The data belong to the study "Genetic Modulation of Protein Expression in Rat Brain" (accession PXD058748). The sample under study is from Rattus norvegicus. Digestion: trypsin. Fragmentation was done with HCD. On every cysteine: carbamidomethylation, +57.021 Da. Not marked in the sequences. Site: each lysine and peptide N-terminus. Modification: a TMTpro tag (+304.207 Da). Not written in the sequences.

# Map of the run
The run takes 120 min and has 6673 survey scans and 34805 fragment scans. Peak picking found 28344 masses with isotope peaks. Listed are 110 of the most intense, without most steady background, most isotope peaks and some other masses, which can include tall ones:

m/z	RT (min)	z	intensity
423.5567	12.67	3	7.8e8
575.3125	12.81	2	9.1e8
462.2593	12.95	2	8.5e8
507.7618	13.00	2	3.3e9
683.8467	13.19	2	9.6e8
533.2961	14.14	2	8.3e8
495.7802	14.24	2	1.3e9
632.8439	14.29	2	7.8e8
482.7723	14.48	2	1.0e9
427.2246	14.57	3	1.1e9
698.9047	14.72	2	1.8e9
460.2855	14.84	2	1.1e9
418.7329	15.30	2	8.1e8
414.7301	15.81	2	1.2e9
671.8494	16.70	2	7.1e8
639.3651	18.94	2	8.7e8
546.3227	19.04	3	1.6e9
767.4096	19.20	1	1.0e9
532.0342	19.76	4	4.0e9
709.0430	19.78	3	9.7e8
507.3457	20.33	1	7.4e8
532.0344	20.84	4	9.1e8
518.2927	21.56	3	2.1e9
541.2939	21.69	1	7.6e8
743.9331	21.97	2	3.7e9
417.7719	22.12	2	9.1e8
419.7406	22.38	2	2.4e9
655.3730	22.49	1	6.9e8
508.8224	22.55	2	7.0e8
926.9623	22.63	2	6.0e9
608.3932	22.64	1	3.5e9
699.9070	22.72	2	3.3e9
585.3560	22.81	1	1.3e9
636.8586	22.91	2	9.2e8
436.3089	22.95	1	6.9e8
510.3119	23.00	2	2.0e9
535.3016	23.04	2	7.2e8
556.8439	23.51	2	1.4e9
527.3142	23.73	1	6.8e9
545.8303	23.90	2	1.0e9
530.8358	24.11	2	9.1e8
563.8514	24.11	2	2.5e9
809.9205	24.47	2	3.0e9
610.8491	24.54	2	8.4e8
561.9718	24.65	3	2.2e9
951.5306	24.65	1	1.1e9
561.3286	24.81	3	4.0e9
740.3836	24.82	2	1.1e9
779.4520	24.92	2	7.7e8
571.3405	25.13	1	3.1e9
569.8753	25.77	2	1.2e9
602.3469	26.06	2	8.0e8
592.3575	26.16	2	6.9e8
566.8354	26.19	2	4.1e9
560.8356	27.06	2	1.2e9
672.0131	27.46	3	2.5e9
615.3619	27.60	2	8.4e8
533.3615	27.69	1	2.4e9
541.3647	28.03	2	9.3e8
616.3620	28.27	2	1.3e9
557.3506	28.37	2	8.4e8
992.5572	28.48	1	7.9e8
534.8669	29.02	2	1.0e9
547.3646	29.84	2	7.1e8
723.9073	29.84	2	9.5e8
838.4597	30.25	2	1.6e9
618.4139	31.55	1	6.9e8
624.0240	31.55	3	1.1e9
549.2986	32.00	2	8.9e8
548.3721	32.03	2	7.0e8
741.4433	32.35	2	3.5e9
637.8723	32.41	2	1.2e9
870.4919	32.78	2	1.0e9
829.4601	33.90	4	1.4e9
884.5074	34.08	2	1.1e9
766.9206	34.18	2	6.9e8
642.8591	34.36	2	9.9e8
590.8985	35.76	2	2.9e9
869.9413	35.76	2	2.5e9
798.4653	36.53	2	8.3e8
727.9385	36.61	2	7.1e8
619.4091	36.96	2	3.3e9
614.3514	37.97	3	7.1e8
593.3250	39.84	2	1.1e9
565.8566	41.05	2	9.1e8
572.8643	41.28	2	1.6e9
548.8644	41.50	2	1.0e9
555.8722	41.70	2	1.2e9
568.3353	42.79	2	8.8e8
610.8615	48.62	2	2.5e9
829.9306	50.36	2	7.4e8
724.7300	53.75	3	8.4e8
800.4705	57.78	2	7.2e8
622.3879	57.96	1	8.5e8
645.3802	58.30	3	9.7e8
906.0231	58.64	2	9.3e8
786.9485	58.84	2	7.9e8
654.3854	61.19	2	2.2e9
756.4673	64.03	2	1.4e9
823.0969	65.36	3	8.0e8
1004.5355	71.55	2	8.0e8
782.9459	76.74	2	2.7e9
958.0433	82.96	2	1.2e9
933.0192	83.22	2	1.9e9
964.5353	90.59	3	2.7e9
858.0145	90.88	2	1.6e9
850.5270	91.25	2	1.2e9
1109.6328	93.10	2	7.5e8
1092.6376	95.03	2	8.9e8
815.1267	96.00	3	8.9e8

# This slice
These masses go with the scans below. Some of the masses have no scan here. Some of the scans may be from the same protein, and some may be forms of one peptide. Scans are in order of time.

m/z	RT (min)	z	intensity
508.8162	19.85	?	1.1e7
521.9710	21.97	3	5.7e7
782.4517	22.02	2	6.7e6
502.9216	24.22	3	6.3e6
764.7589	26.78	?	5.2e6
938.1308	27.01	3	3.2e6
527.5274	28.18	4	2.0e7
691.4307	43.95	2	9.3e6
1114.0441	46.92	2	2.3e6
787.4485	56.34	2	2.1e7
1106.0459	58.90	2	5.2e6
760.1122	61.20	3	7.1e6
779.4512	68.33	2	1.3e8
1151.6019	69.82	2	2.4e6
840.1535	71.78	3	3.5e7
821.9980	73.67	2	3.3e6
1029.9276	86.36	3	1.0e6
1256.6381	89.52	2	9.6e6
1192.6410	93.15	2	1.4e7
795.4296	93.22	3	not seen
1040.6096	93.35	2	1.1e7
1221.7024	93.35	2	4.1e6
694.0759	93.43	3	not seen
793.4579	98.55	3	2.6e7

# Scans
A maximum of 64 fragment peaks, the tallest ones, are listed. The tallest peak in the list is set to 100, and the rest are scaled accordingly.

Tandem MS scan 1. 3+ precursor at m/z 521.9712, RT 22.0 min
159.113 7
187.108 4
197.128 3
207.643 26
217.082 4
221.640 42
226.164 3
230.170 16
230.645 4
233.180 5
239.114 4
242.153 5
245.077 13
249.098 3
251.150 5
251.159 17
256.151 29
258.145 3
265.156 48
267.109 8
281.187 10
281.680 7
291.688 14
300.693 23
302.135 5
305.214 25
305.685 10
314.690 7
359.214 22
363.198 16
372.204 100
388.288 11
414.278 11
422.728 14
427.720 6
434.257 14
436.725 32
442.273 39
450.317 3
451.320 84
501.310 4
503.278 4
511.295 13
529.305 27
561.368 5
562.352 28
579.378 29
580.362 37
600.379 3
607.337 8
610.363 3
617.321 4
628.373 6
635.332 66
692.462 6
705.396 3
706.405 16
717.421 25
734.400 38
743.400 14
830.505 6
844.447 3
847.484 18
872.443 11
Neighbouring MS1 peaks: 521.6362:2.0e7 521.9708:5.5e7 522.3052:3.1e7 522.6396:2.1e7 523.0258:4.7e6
Ion assignments: 372.204 [b4^2+]; 451.320 [y1]; 265.156 [b2^2+]; 221.640 [b1^2+]; 442.273 [b1]; 436.725 [b5^2+]; 579.378 [y2]; 256.151 [b2-H2O^2+]; 562.352 [y2-NH3]; 529.305 [b2]; 305.214 [cleaved tag]; 363.198 [b4-H2O^2+]; 743.400 [b4]; 245.077 [internal DE]; 511.295 [b2-H2O]; 414.278 [a1]; 872.443 [b5]; 305.685 [b3-H2O^2+]; 314.690 [b3^2+]; 159.113 [internal SV-CO]; 281.680 [y2-NH3^2+]; 692.462 [y3]; 628.373 [b3]; 427.720 [b5-H2O^2+]; 561.368 [y2-H2O]; 302.135 [internal SVD]; 501.310 [a2]; 187.108 [internal SV]; 217.082 [internal DE-CO]; 600.379 [a3]; 844.447 [a5]; 610.363 [b3-H2O]; 226.164 [y1^2+]
What it could be: {"HSVDELQK": "very strong, 99%"}

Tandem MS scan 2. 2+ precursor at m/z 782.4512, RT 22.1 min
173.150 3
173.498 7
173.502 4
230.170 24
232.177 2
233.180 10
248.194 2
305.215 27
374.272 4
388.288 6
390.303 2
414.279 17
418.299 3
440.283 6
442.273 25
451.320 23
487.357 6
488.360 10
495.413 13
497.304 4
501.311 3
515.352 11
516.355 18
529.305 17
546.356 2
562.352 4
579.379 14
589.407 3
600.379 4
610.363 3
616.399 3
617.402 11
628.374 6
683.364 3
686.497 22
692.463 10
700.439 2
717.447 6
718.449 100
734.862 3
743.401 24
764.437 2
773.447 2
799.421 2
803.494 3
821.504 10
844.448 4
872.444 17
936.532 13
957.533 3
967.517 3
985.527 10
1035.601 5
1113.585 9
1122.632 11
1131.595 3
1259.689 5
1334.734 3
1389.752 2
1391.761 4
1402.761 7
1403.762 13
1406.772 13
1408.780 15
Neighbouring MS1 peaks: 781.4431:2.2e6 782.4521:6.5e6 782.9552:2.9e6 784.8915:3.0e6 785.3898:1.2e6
Same neutral mass as scan 1, at another charge and at about the same time. The peaks in common include that scan's b1, b2, b3, b4, b5, y1, y2 and y3.
Ion assignments: 305.215 [cleaved tag]; 442.273 [b1]; 743.401 [b4]; 451.320 [y1]; 414.279 [a1]; 529.305 [b2]; 872.444 [b5]; 579.379 [y2]; 936.532 [y5]; 1122.632 [y7]; 821.504 [y4]; 985.527 [b6]; 692.463 [y3]; 1113.585 [b7]; 628.374 [b3]; 1035.601 [y6]; 600.379 [a3]; 562.352 [y2-NH3]; 844.448 [a5]; 610.363 [b3-H2O]; 803.494 [y4-H2O]; 501.311 [a2]; 957.533 [a6]; 967.517 [b6-H2O]; 773.447 [precursor-H2O^2+]
What it could be: {"HSVDELQK": "very strong, 99%"}

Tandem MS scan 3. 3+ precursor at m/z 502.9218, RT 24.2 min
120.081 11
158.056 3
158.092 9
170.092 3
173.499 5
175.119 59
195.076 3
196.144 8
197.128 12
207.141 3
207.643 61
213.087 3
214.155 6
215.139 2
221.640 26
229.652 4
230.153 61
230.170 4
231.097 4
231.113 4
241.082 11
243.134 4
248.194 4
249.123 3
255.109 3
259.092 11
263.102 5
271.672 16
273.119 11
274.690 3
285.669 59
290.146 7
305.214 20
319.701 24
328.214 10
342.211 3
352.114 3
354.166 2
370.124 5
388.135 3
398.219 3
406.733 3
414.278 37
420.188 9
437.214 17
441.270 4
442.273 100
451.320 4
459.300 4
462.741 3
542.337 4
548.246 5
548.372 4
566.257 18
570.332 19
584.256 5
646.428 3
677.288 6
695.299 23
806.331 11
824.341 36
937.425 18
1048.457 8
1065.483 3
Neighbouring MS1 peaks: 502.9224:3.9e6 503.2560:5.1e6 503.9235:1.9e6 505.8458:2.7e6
Ion assignments: 442.273 [b1]; 175.119 [y1]; 285.669 [b2^2+]; 414.278 [a1]; 824.341 [y6]; 221.640 [b1^2+]; 695.299 [y5]; 305.214 [cleaved tag]; 570.332 [b2]; 937.425 [y7]; 566.257 [y4]; 437.214 [y3]; 120.081 [imm. F]; 806.331 [y6-H2O]; 273.119 [y2-NH3]; 241.082 [internal EE-H2O]; 259.092 [internal EE]; 420.188 [y3-NH3]; 158.092 [y1-NH3]; 1048.457 [y8-NH3]; 290.146 [y2]; 677.288 [y5-H2O]; 263.102 [internal FD]; 548.246 [y4-H2O]; 370.124 [internal EEE-H2O]; 243.134 [internal IE]; 542.337 [a2]; 231.097 [internal EE-CO]; 1065.483 [y8]; 398.219 [b4-NH3^2+]; 388.135 [internal EEE]; 462.741 [b5-NH3^2+]; 406.733 [b4^2+]; 342.211 [b3^2+]; 215.139 [internal IE-CO]
What it could be: {"HQIEEEFDR": "very strong, 99%"}

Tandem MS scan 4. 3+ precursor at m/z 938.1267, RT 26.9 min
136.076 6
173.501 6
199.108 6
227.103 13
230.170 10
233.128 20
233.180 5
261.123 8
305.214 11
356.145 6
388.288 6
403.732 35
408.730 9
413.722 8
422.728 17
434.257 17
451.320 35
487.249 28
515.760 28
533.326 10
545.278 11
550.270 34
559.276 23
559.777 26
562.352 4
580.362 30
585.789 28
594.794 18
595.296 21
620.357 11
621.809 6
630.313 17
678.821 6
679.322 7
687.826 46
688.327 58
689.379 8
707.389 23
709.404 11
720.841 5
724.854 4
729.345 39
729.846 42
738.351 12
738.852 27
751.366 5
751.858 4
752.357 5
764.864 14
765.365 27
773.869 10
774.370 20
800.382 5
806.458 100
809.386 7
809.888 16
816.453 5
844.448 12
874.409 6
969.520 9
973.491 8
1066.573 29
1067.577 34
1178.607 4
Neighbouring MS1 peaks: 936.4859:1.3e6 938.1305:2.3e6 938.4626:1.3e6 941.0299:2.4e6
Ion assignments: 806.458 [y4]; 688.327 [b11^2+ isotope]; 687.826 [b11^2+]; 729.846 [b12-H2O^2+ isotope]; 729.345 [b12-H2O^2+]; 451.320 [y1]; 403.732 [y4^2+]; 1067.577 [y6 isotope]; 550.270 [b8-H2O^2+]; 580.362 [y2]; 1066.573 [y6]; 585.789 [b9-H2O^2+]; 487.249 [b6^2+]; 515.760 [b7^2+]; 559.777 [b8^2+ isotope]; 707.389 [b4]; 559.276 [b8^2+]; 595.296 [b9^2+ isotope]; 233.128 [internal PY-CO]; 594.794 [b9^2+]; 434.257 [b1]; 630.313 [b10^2+]; 422.728 [b5^2+]; 764.864 [b13-H2O^2+]; 227.103 [internal EP]; 844.448 [b5]; 738.351 [b12^2+]; 620.357 [b3]; 709.404 [y3]; 305.214 [cleaved tag]; 773.869 [b13^2+]; 533.326 [b2]; 969.520 [y5]; 973.491 [b6]; 261.123 [internal PY]; 413.722 [b5-H2O^2+]; 689.379 [b4-H2O]; 679.322 [b11-H2O^2+ isotope]; 809.386 [b14^2+]; 199.108 [internal EP-CO]; 678.821 [b11-H2O^2+]; 356.145 [internal PEE]; 136.076 [imm. Y]; 800.382 [b14-H2O^2+]; 816.453 [a5]; 562.352 [y2-H2O]
What it could be: {"EVSSHEGSAADTAAEPYPEEK": "very strong, 99%"}

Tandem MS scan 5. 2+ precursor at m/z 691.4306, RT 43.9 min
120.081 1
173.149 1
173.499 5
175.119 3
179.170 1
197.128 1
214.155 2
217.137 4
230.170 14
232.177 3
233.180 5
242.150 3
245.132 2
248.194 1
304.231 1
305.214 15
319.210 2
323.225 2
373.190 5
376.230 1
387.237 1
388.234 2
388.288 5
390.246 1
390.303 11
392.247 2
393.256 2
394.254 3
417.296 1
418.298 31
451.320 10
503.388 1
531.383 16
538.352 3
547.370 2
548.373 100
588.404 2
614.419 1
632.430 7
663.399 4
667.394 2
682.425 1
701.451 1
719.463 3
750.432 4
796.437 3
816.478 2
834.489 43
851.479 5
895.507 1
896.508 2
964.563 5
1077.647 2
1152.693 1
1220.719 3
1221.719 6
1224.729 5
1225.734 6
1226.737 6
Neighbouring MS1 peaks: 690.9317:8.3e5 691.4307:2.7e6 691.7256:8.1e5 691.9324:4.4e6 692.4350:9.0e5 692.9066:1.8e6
Ion assignments: 548.373 [y2]; 834.489 [b5]; 418.298 [b1]; 531.383 [b2]; 305.214 [cleaved tag]; 390.303 [a1]; 451.320 [y1]; 632.430 [b3]; 851.479 [y5]; 964.563 [y6]; 663.399 [y3]; 750.432 [y4]; 719.463 [b4]; 816.478 [b5-H2O]; 614.419 [b3-H2O]; 682.425 [precursor-H2O^2+]; 503.388 [a2]; 701.451 [b4-H2O]
What it could be: {"LLTSDPK": "strong, 90%"}

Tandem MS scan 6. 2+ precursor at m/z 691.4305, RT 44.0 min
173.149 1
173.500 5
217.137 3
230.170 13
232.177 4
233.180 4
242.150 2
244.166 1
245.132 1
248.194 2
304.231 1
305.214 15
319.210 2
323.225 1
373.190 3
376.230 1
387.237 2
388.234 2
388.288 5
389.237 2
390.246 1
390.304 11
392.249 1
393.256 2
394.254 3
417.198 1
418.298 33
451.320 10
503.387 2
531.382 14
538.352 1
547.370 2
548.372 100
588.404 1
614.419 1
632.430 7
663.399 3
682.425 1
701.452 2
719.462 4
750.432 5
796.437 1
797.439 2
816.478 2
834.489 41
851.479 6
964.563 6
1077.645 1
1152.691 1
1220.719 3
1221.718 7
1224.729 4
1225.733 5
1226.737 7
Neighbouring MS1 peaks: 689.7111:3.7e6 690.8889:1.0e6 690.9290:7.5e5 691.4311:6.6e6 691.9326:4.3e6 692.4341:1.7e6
Same precursor as scan 5 and at about the same time. Recurring here: scan 5's b4, b5, y1, y2, y3, y4, y5 and y6.
Ion assignments: 548.372 [y2]; 834.489 [b5]; 418.298 [b1]; 305.214 [cleaved tag]; 531.382 [b2]; 390.304 [a1]; 451.320 [y1]; 632.430 [b3]; 964.563 [y6]; 851.479 [y5]; 750.432 [y4]; 719.462 [b4]; 663.399 [y3]; 816.478 [b5-H2O]; 503.387 [a2]; 701.452 [b4-H2O]; 682.425 [precursor-H2O^2+]; 417.198 [internal LTSD]; 614.419 [b3-H2O]
What it could be: {"LLTSDPK": "strong, 90%"}

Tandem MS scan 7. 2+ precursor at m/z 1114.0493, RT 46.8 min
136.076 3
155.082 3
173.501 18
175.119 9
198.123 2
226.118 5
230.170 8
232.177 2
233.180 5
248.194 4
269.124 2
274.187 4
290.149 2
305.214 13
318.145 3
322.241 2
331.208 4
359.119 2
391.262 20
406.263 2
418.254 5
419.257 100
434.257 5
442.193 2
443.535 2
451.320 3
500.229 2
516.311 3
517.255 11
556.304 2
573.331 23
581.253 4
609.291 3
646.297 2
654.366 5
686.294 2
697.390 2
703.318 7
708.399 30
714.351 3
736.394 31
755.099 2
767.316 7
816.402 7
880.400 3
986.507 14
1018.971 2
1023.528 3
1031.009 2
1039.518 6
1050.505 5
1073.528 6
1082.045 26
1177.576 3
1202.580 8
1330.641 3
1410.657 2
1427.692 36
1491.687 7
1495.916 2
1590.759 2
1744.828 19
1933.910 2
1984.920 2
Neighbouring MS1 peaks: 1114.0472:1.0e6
Ion assignments: 419.257 [b1]; 1427.692 [y13-CH4SO]; 736.394 [b4]; 708.399 [a4]; 1082.045 [precursor-CH4SO^2+]; 573.331 [b3]; 391.262 [a1]; 1744.828 [y16-CH4SO]; 986.507 [y9-CH4SO]; 305.214 [cleaved tag]; 517.255 [y4-CH4SO]; 175.119 [y1]; 1202.580 [y11-CH4SO]; 703.318 [y6-CH4SO]; 1491.687 [y13]; 816.402 [y7-CH4SO]; 767.316 [y6]; 226.118 [internal PQ]; 1050.505 [y9]; 274.187 [y2]; 581.253 [y4]; 136.076 [imm. Y]; 880.400 [y7]; 155.082 [internal PG]; 1177.576 [b8]; 318.145 [internal PGY]; 516.311 [b2]; 1330.641 [y12-CH4SO]; 1590.759 [y14-CH4SO]; 442.193 [internal PQSE]; 646.297 [y5-CH4SO]; 198.123 [internal PQ-CO]; 556.304 [b3-NH3]
What it could be: {"NPGYPQSEGLLGECM(ox)VR": "strong, 90%"}

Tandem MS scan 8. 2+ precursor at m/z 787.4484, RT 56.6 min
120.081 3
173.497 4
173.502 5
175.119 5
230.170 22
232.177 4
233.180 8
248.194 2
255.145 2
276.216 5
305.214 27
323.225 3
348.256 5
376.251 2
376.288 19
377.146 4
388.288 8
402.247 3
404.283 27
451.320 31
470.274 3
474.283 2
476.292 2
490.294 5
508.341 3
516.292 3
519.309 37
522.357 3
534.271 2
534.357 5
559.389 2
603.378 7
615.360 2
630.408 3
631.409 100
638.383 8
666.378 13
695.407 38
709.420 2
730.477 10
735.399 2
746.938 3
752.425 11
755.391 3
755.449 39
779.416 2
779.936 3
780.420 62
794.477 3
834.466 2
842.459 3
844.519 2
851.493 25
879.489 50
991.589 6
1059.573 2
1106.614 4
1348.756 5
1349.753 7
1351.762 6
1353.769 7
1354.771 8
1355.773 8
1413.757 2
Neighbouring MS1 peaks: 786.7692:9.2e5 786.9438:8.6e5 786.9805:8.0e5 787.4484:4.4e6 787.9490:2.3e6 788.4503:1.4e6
Ion assignments: 631.409 [y3-CH4SO]; 780.420 [b4]; 879.489 [b5]; 755.449 [precursor-CH4SO^2+]; 695.407 [y3]; 519.309 [b2]; 451.320 [y1]; 305.214 [cleaved tag]; 404.283 [b1]; 851.493 [a5]; 376.288 [a1]; 666.378 [b3]; 752.425 [a4]; 730.477 [y4-CH4SO]; 638.383 [a3]; 991.589 [y6-CH4SO]; 534.357 [y2-CH4SO]; 1106.614 [y7-CH4SO]; 377.146 [internal DFN]; 794.477 [y4]; 120.081 [imm. F]; 844.519 [y5-CH4SO]; 1059.573 [b7-CH4SO]
What it could be: {"VDFNVPM(ox)K": "very strong, 99%"}

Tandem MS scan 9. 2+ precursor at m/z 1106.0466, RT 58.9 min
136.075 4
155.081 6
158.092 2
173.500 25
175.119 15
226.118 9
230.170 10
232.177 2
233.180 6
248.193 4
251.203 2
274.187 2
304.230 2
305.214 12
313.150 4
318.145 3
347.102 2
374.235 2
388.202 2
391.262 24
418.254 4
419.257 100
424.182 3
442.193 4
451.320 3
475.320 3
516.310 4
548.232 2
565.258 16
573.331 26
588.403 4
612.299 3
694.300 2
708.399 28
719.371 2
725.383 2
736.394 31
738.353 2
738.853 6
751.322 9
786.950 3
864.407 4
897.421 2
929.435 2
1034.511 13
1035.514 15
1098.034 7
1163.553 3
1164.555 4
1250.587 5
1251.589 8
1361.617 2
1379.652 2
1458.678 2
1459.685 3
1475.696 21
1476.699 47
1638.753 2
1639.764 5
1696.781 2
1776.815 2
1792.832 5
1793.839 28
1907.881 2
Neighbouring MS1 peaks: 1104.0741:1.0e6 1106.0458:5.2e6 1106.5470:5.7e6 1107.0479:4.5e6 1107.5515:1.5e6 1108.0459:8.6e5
Against scan 7, the neutral mass is about 16.01 Da lighter. Recurring here: that scan's b1, b2, b3, b4, y1 and y2. Moved by the same mass: that scan's y4 to 565.258, y6 to 751.322, y7 to 864.407, y9 to 1034.511, y13 to 1475.696.
Ion assignments: 419.257 [b1]; 736.394 [b4]; 708.399 [a4]; 573.331 [b3]; 391.262 [a1]; 1475.696 [y13]; 565.258 [y4]; 1035.514 [y9 isotope]; 175.119 [y1]; 1034.511 [y9]; 305.214 [cleaved tag]; 226.118 [internal PQ]; 751.322 [y6]; 155.081 [internal PG]; 1250.587 [y11]; 1792.832 [y16]; 136.075 [imm. Y]; 442.193 [internal PQSE]; 516.310 [b2]; 313.150 [internal PQS]; 864.407 [y7]; 318.145 [internal PGY]; 1459.685 [y13-NH3 isotope]; 612.299 [internal PQSEGL]; 1163.553 [y10]; 719.371 [b4-NH3]; 158.092 [y1-NH3]; 274.187 [y2]; 347.102 [internal GEC]; 738.353 [y13^2+]; 694.300 [y5]; 388.202 [y3-NH3]; 548.232 [y4-NH3]; 1361.617 [y12-NH3]; 1458.678 [y13-NH3]; 1638.753 [y14]
What it could be: {"NPGYPQSEGLLGECMVR": "very strong, 99%"}

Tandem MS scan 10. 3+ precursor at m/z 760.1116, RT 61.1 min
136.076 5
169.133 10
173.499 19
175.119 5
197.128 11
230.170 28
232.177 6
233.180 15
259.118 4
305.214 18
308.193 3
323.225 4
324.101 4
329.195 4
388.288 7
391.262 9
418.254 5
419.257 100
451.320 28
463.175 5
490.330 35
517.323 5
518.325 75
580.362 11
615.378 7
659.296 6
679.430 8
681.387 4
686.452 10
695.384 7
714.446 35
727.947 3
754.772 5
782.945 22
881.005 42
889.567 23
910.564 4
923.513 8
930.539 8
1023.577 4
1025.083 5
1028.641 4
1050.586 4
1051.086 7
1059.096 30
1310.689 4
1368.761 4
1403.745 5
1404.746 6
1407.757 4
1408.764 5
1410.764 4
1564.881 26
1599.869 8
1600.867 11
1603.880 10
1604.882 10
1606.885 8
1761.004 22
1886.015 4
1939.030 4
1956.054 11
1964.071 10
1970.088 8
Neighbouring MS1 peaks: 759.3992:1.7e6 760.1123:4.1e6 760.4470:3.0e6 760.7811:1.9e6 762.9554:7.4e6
Ion assignments: 419.257 [b1]; 518.325 [b2]; 881.005 [y12^2+]; 714.446 [b4]; 490.330 [a2]; 451.320 [y1]; 1564.881 [y10]; 889.567 [y5]; 782.945 [y10^2+]; 1761.004 [y12]; 305.214 [cleaved tag]; 197.128 [internal VP]; 580.362 [y2]; 686.452 [a4]; 169.133 [internal VP-CO]; 391.262 [a1]; 679.430 [y3]; 930.539 [y13^2+]; 695.384 [b9^2+]; 615.378 [b3]; 136.076 [imm. Y]; 910.564 [b6]; 324.101 [internal YC]; 1028.641 [y6-NH3]; 1368.761 [y8]
What it could be: {"NVPVPVYCRPLVEK": "very strong, 99%"}

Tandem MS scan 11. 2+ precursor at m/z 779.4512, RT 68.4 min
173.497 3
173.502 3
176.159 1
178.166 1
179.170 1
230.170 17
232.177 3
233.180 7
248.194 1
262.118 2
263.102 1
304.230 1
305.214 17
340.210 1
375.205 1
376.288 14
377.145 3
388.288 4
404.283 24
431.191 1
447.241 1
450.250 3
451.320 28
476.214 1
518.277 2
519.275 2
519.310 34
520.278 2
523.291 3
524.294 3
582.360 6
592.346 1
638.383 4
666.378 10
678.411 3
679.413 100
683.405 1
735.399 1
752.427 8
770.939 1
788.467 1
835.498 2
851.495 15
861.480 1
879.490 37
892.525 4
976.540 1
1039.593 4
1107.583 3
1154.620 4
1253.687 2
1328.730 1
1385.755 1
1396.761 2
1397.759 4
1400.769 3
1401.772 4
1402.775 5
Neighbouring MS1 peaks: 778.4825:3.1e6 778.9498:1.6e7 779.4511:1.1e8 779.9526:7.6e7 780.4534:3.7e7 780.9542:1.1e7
Against scan 8, this peptide measures about 15.99 Da lighter. Shared peaks include that scan's b1, b2, b3, b5 and y1. Shifted by that mass: scan 8's y3 to 679.413.
Ion assignments: 679.413 [y3]; 879.490 [b5]; 519.310 [b2]; 451.320 [y1]; 404.283 [b1]; 305.214 [cleaved tag]; 851.495 [a5]; 376.288 [a1]; 666.378 [b3]; 582.360 [y2]; 638.383 [a3]; 892.525 [y5]; 1154.620 [y7]; 1039.593 [y6]; 377.145 [internal DFN]; 1107.583 [b7]; 262.118 [internal FN]; 770.939 [precursor-NH3^2+]; 476.214 [internal DFNV]; 976.540 [b6]; 263.102 [internal DF]; 861.480 [b5-H2O]
What it could be: {"VDFNVPMK": "very strong, 99%"}

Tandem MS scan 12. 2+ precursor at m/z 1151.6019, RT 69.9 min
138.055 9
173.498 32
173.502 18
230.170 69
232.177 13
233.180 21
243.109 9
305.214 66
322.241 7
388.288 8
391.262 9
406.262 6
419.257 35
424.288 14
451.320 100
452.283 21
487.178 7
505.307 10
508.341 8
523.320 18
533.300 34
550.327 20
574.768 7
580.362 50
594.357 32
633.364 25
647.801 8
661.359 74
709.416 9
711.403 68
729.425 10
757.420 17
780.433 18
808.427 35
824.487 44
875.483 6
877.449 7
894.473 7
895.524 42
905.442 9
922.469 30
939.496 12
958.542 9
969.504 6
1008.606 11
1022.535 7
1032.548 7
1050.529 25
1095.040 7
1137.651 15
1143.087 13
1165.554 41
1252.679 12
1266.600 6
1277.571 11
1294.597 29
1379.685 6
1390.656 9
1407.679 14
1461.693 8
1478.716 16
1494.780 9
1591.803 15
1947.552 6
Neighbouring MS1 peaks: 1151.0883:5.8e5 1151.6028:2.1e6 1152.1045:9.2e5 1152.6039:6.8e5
Ion assignments: 451.320 [y1]; 661.359 [b3]; 711.403 [y3]; 305.214 [cleaved tag]; 580.362 [y2]; 824.487 [y4]; 895.524 [y5]; 1165.554 [b7]; 419.257 [b1]; 808.427 [b4]; 533.300 [b2]; 922.469 [b5]; 1294.597 [b8]; 1050.529 [b6]; 633.364 [a3]; 780.433 [a4]; 1478.716 [b10]; 1591.803 [b11]; 1137.651 [y7]; 1407.679 [b9]; 1143.087 [precursor-NH3^2+]; 1252.679 [y8]; 1277.571 [b8-NH3]; 1008.606 [y6]; 505.307 [a2]; 243.109 [internal NQ]; 1494.780 [y10]; 391.262 [a1]; 905.442 [b5-NH3]; 1390.656 [b9-NH3]; 1461.693 [b10-NH3]; 1022.535 [a6]; 487.178 [internal NQDE]; 894.473 [a5]; 1266.600 [a8]; 1379.685 [a9]
What it could be: {"NNQFNQDELALMEK": "very strong, 99%"}

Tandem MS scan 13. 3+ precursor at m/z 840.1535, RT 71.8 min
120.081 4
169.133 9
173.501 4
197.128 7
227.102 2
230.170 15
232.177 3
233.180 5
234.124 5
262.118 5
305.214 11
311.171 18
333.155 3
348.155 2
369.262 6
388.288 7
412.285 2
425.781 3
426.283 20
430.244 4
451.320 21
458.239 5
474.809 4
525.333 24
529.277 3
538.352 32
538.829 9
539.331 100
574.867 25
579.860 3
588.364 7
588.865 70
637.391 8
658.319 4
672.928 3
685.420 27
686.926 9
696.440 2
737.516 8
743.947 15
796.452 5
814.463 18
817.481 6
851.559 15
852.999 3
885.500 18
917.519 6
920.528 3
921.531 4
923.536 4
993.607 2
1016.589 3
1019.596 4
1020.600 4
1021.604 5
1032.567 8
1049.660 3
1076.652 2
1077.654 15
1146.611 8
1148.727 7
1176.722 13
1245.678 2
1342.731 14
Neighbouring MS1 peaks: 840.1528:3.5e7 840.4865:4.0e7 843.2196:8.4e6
Ion assignments: 539.331 [b4^2+]; 588.865 [b5^2+]; 538.352 [y2]; 685.420 [y3]; 451.320 [y1]; 426.283 [b2^2+]; 311.171 [internal PVN]; 814.463 [y4]; 885.500 [y5]; 1077.654 [b4]; 743.947 [b8^2+]; 851.559 [b2]; 1342.731 [y9]; 1176.722 [b5]; 305.214 [cleaved tag]; 686.926 [b7^2+]; 169.133 [internal VP-CO]; 1032.567 [y6]; 637.391 [b6^2+]; 737.516 [b1]; 1146.611 [y7]; 1148.727 [a5]; 197.128 [internal VP]; 917.519 [b11^2+]; 817.481 [b9^2+]; 369.262 [b1^2+]; 234.124 [internal NF-CO]; 458.239 [internal PVNF]; 796.452 [y4-H2O]; 262.118 [internal NF]; 658.319 [internal PVNFAE]; 120.081 [imm. F]; 474.809 [b3^2+]; 333.155 [internal NFA]; 852.999 [b10^2+]; 1049.660 [a4]; 529.277 [internal PVNFA]; 579.860 [b5-H2O^2+]; 227.102 [internal PE]; 1245.678 [y8]; 348.155 [internal FAE]
What it could be: {"KNPEVPVNFAEFSK": "very strong, 99%"}

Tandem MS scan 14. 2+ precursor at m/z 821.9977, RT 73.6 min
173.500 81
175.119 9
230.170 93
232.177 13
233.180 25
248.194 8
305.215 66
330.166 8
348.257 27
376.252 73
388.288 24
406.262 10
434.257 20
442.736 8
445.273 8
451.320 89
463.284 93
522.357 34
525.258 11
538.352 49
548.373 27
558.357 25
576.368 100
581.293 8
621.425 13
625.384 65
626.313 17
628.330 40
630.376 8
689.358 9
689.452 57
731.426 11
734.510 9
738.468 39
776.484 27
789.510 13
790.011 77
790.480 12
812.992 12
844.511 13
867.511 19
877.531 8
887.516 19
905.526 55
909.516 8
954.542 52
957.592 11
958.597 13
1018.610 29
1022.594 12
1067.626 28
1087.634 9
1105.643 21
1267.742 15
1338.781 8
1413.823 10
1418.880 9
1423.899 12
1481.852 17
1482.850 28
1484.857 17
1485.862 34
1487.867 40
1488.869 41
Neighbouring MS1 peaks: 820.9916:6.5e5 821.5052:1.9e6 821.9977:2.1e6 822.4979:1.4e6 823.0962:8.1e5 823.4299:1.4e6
Ion assignments: 576.368 [b3]; 463.284 [b2]; 451.320 [y1]; 376.252 [b1]; 305.215 [cleaved tag]; 625.384 [y3]; 689.452 [b4]; 905.526 [b6]; 954.542 [y6]; 538.352 [y2]; 738.468 [y4]; 1018.610 [b7]; 1067.626 [y7]; 548.373 [a3]; 776.484 [b5]; 348.257 [a1]; 558.357 [b3-H2O]; 1105.643 [b8]; 434.257 [y5^2+]; 887.516 [b6-H2O]; 867.511 [y5]; 1267.742 [y9]; 812.992 [precursor-H2O^2+]; 1087.634 [b8-H2O]; 877.531 [a6]; 445.273 [b2-H2O]; 330.166 [internal ISE]
What it could be: {"ASIISELSSK": "very strong, 99%"}

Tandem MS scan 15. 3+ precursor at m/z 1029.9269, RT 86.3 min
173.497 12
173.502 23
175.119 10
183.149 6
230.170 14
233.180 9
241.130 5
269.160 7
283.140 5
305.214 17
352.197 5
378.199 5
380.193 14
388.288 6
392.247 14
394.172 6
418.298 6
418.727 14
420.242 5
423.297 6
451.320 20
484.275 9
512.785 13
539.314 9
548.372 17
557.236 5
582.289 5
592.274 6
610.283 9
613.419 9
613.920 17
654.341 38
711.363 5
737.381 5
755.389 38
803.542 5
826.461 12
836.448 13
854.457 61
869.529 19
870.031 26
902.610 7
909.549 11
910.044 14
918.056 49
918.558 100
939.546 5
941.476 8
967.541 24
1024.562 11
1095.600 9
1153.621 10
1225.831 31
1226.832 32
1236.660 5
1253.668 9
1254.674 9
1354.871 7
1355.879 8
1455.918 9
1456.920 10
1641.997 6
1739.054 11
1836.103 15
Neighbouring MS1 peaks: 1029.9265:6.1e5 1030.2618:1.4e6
Ion assignments: 918.558 [y14^2+ isotope]; 854.457 [b5]; 918.056 [y14^2+]; 755.389 [b4]; 654.341 [b3]; 1226.832 [y8 isotope]; 1225.831 [y8]; 870.031 [y13^2+ isotope]; 967.541 [b6]; 451.320 [y1]; 869.529 [y13^2+]; 305.214 [cleaved tag]; 548.372 [y2]; 392.247 [b1]; 910.044 [y14-NH3^2+ isotope]; 380.193 [internal PPGQ]; 836.448 [b5-H2O]; 826.461 [a5]; 1024.562 [b7]; 909.549 [y14-NH3^2+]; 1456.920 [y10 isotope]; 610.283 [internal PPGQTE]; 1254.674 [b10 isotope]; 613.419 [y8^2+]; 1455.918 [y10]; 1095.600 [b8]; 1253.668 [b10]; 539.314 [b2]; 1355.879 [y9 isotope]; 1354.871 [y9]; 902.610 [y5]; 423.297 [internal PLLV]; 283.140 [internal PGQ]; 803.542 [y4]; 939.546 [a6]; 737.381 [b4-H2O]
What it could be: {"SFDTVIGAGTPPGQTEPLLVVRPK": "very strong, 99%"}

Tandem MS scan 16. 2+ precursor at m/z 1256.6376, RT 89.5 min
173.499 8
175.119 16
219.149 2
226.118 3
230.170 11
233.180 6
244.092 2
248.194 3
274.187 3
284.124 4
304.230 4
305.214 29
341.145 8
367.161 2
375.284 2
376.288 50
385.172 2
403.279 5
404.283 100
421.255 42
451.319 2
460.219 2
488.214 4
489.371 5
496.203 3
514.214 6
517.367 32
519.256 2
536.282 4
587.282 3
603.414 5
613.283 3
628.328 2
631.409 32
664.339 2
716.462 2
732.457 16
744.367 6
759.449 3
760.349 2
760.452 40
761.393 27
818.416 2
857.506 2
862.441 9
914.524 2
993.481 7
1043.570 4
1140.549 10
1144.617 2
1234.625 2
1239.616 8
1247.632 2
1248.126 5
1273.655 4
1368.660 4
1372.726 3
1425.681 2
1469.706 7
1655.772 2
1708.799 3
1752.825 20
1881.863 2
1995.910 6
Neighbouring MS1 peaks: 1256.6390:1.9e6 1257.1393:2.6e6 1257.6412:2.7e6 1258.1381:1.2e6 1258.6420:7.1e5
Ion assignments: 404.283 [b1]; 376.288 [a1]; 421.255 [y3]; 760.452 [b4]; 517.367 [b2]; 631.409 [b3]; 305.214 [cleaved tag]; 761.393 [y6]; 1752.825 [y15]; 175.119 [y1]; 732.457 [a4]; 1140.549 [y9]; 862.441 [y7]; 1239.616 [y10]; 341.145 [internal NEP]; 993.481 [y8]; 1469.706 [y12]; 744.367 [y6-NH3]; 514.214 [internal PGETE]; 1995.910 [y17]; 489.371 [a2]; 1248.126 [precursor-NH3^2+]; 603.414 [a3]; 536.282 [y4]; 284.124 [internal EPG]; 1368.660 [y11]; 488.214 [internal PQDF]; 1043.570 [b7]; 1273.655 [b9]; 587.282 [internal PQDFV]; 226.118 [internal PQ]; 274.187 [y2]; 613.283 [internal PGETEV]; 1372.726 [b10]; 519.256 [y4-NH3]; 1144.617 [b8]; 385.172 [internal PGET]; 1247.632 [precursor-H2O^2+]; 1881.863 [y16]; 244.092 [internal NE]; 1655.772 [y14]; 914.524 [b6]; 857.506 [b5]; 664.339 [y5]
What it could be: {"VINEPGETEVFMTPQDFVR": "very strong, 99%"}

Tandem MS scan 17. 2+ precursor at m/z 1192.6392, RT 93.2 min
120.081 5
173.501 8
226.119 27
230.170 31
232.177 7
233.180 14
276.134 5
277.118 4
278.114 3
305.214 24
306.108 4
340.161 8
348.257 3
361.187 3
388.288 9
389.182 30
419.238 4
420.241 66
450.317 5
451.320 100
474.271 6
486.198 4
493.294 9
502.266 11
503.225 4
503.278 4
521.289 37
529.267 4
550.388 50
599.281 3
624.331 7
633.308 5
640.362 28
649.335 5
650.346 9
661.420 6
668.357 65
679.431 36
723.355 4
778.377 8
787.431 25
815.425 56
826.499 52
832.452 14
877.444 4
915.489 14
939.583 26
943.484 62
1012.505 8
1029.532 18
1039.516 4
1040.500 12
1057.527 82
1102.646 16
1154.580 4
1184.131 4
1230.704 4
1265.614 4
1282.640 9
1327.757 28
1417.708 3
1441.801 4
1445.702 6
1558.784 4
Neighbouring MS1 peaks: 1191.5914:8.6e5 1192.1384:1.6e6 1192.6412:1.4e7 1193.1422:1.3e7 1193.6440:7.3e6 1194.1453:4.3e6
Ion assignments: 451.320 [y1]; 1057.527 [b6]; 420.241 [b1]; 668.357 [b3]; 943.484 [b5]; 815.425 [b4]; 826.499 [y4]; 550.388 [y2]; 521.289 [b2]; 679.431 [y3]; 389.182 [internal PQY]; 1327.757 [y8]; 640.362 [a3]; 226.119 [internal PQ]; 939.583 [y5]; 787.431 [a4]; 305.214 [cleaved tag]; 1029.532 [a6]; 1102.646 [y6]; 915.489 [a5]; 1040.500 [b6-NH3]; 502.266 [internal PQYI]; 1282.640 [b8]; 493.294 [a2]; 650.346 [b3-H2O]; 778.377 [internal PQYIFE]; 340.161 [internal QNP]; 661.420 [y3-H2O]; 1445.702 [b9]; 120.081 [imm. F]; 649.335 [internal PQYIF]; 276.134 [internal FQ]; 503.225 [internal NPQY]; 277.118 [internal FE]; 1441.801 [y9]; 1558.784 [b10]; 1154.580 [b7]; 1184.131 [precursor-NH3^2+]; 1039.516 [b6-H2O]; 1230.704 [y7]; 1265.614 [b8-NH3]; 503.278 [b2-H2O]; 1417.708 [a9]
What it could be: {"DTFFQNPQYIFEVK": "very strong, 99%"}

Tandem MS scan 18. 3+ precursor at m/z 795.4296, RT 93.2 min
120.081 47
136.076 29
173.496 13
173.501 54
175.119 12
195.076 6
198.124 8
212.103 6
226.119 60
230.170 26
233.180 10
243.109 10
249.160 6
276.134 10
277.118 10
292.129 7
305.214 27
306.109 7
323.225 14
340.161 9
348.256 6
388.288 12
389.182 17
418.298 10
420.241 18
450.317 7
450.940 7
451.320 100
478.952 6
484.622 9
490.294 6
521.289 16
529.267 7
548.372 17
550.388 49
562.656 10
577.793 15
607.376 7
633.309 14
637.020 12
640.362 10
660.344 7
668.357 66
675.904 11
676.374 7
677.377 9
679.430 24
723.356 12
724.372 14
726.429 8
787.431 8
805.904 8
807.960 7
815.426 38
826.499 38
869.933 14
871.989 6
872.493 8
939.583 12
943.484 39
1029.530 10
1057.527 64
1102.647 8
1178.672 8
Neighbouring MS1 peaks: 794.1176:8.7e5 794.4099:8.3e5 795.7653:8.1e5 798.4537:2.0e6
Same neutral mass as scan 17, in a different charge state and at about the same time. Shared peaks include that scan's b5, b6, y1, y2, y3, y4, y5 and y6.
Ion assignments: 451.320 [y1]; 668.357 [b3]; 1057.527 [b6]; 226.119 [internal PQ]; 550.388 [y2]; 120.081 [imm. F]; 943.484 [b5]; 826.499 [y4]; 815.426 [b4]; 136.076 [imm. Y]; 305.214 [cleaved tag]; 679.430 [y3]; 420.241 [b1]; 389.182 [internal PQY]; 521.289 [b2]; 939.583 [y5]; 277.118 [internal FE]; 243.109 [internal QN]; 640.362 [a3]; 276.134 [internal FQ]; 1029.530 [a6]; 340.161 [internal QNP]; 1102.647 [y6]; 198.124 [internal PQ-CO]; 787.431 [a4]; 292.129 [internal QY]; 212.103 [internal NP]
What it could be: {"DTFFQNPQYIFEVK": "very strong, 99%"}

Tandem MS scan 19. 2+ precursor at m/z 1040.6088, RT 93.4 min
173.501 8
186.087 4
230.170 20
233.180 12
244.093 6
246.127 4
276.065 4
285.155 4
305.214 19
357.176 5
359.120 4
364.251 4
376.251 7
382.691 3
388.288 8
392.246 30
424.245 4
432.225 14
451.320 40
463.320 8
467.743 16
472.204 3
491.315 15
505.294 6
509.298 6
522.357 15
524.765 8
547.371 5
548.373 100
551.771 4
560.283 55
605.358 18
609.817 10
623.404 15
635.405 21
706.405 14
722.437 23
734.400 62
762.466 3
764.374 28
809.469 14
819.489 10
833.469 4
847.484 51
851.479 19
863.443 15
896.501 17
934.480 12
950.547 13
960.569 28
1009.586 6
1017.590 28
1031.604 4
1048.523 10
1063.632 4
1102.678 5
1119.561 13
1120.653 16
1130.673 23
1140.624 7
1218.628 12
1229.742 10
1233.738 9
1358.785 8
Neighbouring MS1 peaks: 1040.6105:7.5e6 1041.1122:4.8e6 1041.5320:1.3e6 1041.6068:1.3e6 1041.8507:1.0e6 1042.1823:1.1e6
Ion assignments: 548.373 [y2]; 734.400 [b4]; 847.484 [b5]; 451.320 [y1]; 392.246 [b1]; 1017.590 [b7]; 960.569 [b6]; 1130.673 [b8]; 722.437 [y4]; 635.405 [y3]; 305.214 [cleaved tag]; 851.479 [y5]; 605.358 [b3]; 1120.653 [y8]; 491.315 [b2]; 706.405 [a4]; 950.547 [y6]; 1229.742 [b9]; 819.489 [a5]; 1233.738 [y9]; 463.320 [a2]; 1358.785 [b10]; 244.093 [internal NE]; 1102.678 [a8]; 357.176 [internal NEI]; 1031.604 [precursor-H2O^2+]; 833.469 [y5-H2O]; 1063.632 [y7]; 364.251 [a1]
What it could be: {"SVNEILGLVESSPK": "very strong, 99%"}

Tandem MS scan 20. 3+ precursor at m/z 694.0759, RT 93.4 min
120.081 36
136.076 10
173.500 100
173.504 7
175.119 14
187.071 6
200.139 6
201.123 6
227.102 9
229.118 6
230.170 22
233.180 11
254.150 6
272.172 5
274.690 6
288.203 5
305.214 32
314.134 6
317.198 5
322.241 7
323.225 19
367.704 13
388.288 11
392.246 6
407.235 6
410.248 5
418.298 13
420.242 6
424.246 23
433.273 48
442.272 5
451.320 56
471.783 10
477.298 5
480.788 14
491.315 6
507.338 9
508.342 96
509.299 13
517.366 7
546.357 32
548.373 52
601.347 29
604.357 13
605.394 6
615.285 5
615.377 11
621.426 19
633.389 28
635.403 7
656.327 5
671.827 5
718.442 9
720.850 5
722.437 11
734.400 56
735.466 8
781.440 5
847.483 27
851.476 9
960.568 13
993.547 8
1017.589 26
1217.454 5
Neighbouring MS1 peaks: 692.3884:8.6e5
The same neutral mass as scan 19, in a different charge state and at about the same time. Shared peaks include that scan's b5, b6, b7, y1, y2, y3, y4 and y5.
Ion assignments: 734.400 [b4]; 451.320 [y1]; 548.373 [y2]; 305.214 [cleaved tag]; 847.483 [b5]; 1017.589 [b7]; 960.568 [b6]; 722.437 [y4]; 851.476 [y5]; 635.403 [y3]; 392.246 [b1]; 491.315 [b2]; 274.690 [y2^2+]
What it could be: {"SVNEILGLVESSPK": "very strong, 99%"}

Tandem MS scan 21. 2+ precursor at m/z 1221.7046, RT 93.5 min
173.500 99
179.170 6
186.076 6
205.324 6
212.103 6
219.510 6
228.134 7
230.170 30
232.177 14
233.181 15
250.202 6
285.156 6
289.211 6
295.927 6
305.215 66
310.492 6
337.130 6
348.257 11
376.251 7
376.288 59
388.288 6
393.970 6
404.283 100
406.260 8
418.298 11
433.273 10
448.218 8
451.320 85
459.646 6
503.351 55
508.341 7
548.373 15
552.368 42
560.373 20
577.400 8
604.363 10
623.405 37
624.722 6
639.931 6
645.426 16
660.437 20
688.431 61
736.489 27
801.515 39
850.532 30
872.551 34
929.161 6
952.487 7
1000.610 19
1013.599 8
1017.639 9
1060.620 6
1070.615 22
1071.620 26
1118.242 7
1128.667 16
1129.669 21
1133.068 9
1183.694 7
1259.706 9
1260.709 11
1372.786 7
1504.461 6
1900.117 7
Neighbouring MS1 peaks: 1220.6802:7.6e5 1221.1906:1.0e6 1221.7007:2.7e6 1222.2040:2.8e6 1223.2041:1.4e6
Ion assignments: 404.283 [b1]; 451.320 [y1]; 305.215 [cleaved tag]; 688.431 [b4]; 376.288 [a1]; 503.351 [b2]; 552.368 [y2]; 801.515 [b5]; 623.405 [y3]; 872.551 [b6]; 850.532 [y5]; 736.489 [y4]; 1071.620 [y7 isotope]; 1070.615 [y7]; 1129.669 [b8 isotope]; 660.437 [a4]; 560.373 [b3]; 1000.610 [b7]; 1128.667 [b8]; 1260.709 [b9 isotope]; 1259.706 [b9]; 448.218 [internal IGYN]; 1013.599 [y6]; 1372.786 [b10]; 1183.694 [y8]; 228.134 [internal NL]; 285.156 [internal VGQ]
What it could be: {"VVGQLAQQMIGYNLATK": "very strong, 99%"}

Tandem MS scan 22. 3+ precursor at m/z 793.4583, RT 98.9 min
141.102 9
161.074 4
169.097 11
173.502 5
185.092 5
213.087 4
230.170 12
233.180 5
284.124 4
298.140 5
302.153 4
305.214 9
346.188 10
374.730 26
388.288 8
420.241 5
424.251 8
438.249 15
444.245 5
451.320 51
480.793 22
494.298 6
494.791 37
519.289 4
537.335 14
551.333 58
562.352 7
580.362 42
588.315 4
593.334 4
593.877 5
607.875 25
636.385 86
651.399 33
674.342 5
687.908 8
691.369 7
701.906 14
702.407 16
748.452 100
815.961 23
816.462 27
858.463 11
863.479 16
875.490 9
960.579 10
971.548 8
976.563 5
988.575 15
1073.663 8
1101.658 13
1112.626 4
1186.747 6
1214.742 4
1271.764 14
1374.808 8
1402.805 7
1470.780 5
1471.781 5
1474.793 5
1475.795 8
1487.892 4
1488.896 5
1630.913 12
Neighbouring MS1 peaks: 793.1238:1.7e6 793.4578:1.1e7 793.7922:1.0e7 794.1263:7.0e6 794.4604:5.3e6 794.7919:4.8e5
Ion assignments: 748.452 [y4]; 636.385 [b9^2+]; 551.333 [b7^2+]; 451.320 [y1]; 580.362 [y2]; 494.791 [b6^2+]; 651.399 [y3]; 816.462 [b12^2+ isotope]; 374.730 [y4^2+]; 607.875 [b8^2+]; 815.961 [b12^2+]; 863.479 [y5]; 702.407 [b10^2+ isotope]; 438.249 [b5^2+]; 988.575 [b6]; 701.906 [b10^2+]; 1271.764 [b9]; 1101.658 [b7]; 1630.913 [b12]; 169.097 [internal PA]; 858.463 [b5-NH3]; 346.188 [b3^2+]; 960.579 [a6]; 141.102 [internal PA-CO]; 875.490 [b5]; 305.214 [cleaved tag]; 1374.808 [a10]; 971.548 [b6-NH3]; 1073.663 [a7]; 691.369 [b3]; 562.352 [y2-H2O]; 1402.805 [b10]; 1186.747 [a8]; 420.241 [b1]; 298.140 [internal PAE]; 976.563 [y6]; 674.342 [b3-NH3]; 185.092 [internal DP-CO]; 284.124 [internal DPA]; 1214.742 [b8]; 213.087 [internal DP]; 302.153 [internal LGM]
What it could be: {"DRDLAILLGMLDPAEK": "very strong, 99%"}

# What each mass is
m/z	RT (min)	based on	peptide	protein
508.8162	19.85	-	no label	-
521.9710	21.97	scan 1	HSVDELQK	Shtn1
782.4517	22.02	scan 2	HSVDELQK	Shtn1
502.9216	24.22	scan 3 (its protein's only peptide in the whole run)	HQIEEEFDR	Htt (rests on one peptide)
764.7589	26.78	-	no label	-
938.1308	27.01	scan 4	EVSSHEGSAADTAAEPYPEEK	Micu1
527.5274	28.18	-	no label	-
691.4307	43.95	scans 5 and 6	LLTSDPK	Suclg2
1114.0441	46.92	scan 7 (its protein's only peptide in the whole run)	NPGYPQSEGLLGECM(ox)VR	Sh3gl1 (rests on one peptide)
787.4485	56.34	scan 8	VDFNVPM(ox)K	Pgk1
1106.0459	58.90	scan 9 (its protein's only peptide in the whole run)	NPGYPQSEGLLGECMVR	Sh3gl1 (rests on one peptide)
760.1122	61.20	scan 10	NVPVPVYCRPLVEK	Mapk8ip3
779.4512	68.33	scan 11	VDFNVPMK	Pgk1
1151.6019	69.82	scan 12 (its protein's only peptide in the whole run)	NNQFNQDELALMEK	Tnfaip8 (rests on one peptide)
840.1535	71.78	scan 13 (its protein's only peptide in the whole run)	KNPEVPVNFAEFSK	Hmgb3 (rests on one peptide)
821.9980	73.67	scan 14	ASIISELSSK	Shank1
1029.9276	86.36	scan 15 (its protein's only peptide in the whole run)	SFDTVIGAGTPPGQTEPLLVVRPK	Pcnx3 (rests on one peptide)
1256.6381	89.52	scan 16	VINEPGETEVFMTPQDFVR	Micu1
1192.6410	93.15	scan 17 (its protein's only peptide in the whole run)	DTFFQNPQYIFEVK	Capn5 (rests on one peptide)
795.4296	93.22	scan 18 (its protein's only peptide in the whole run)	DTFFQNPQYIFEVK	Capn5 (rests on one peptide)
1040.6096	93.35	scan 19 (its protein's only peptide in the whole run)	SVNEILGLVESSPK	Caap1 (rests on one peptide)
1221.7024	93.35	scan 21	VVGQLAQQMIGYNLATK	Suclg2
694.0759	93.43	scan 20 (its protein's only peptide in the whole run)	SVNEILGLVESSPK	Caap1 (rests on one peptide)
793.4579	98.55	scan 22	DRDLAILLGMLDPAEK	Prdx6

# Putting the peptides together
- Scans 4 and 16: 2 peptides of Calcium uptake protein 1, mitochondrial (Micu1, Q6P6Q9). These scans cover residues 81-101 and 138-156 of its 477 residues.
- Scans 5, 6 and 21: 2 peptides of Succinate--CoA ligase [GDP-forming] subunit beta, mitochondrial (Suclg2, A0A8I6AHY6). These scans cover residues 122-138 and 358-364 of its 442 residues.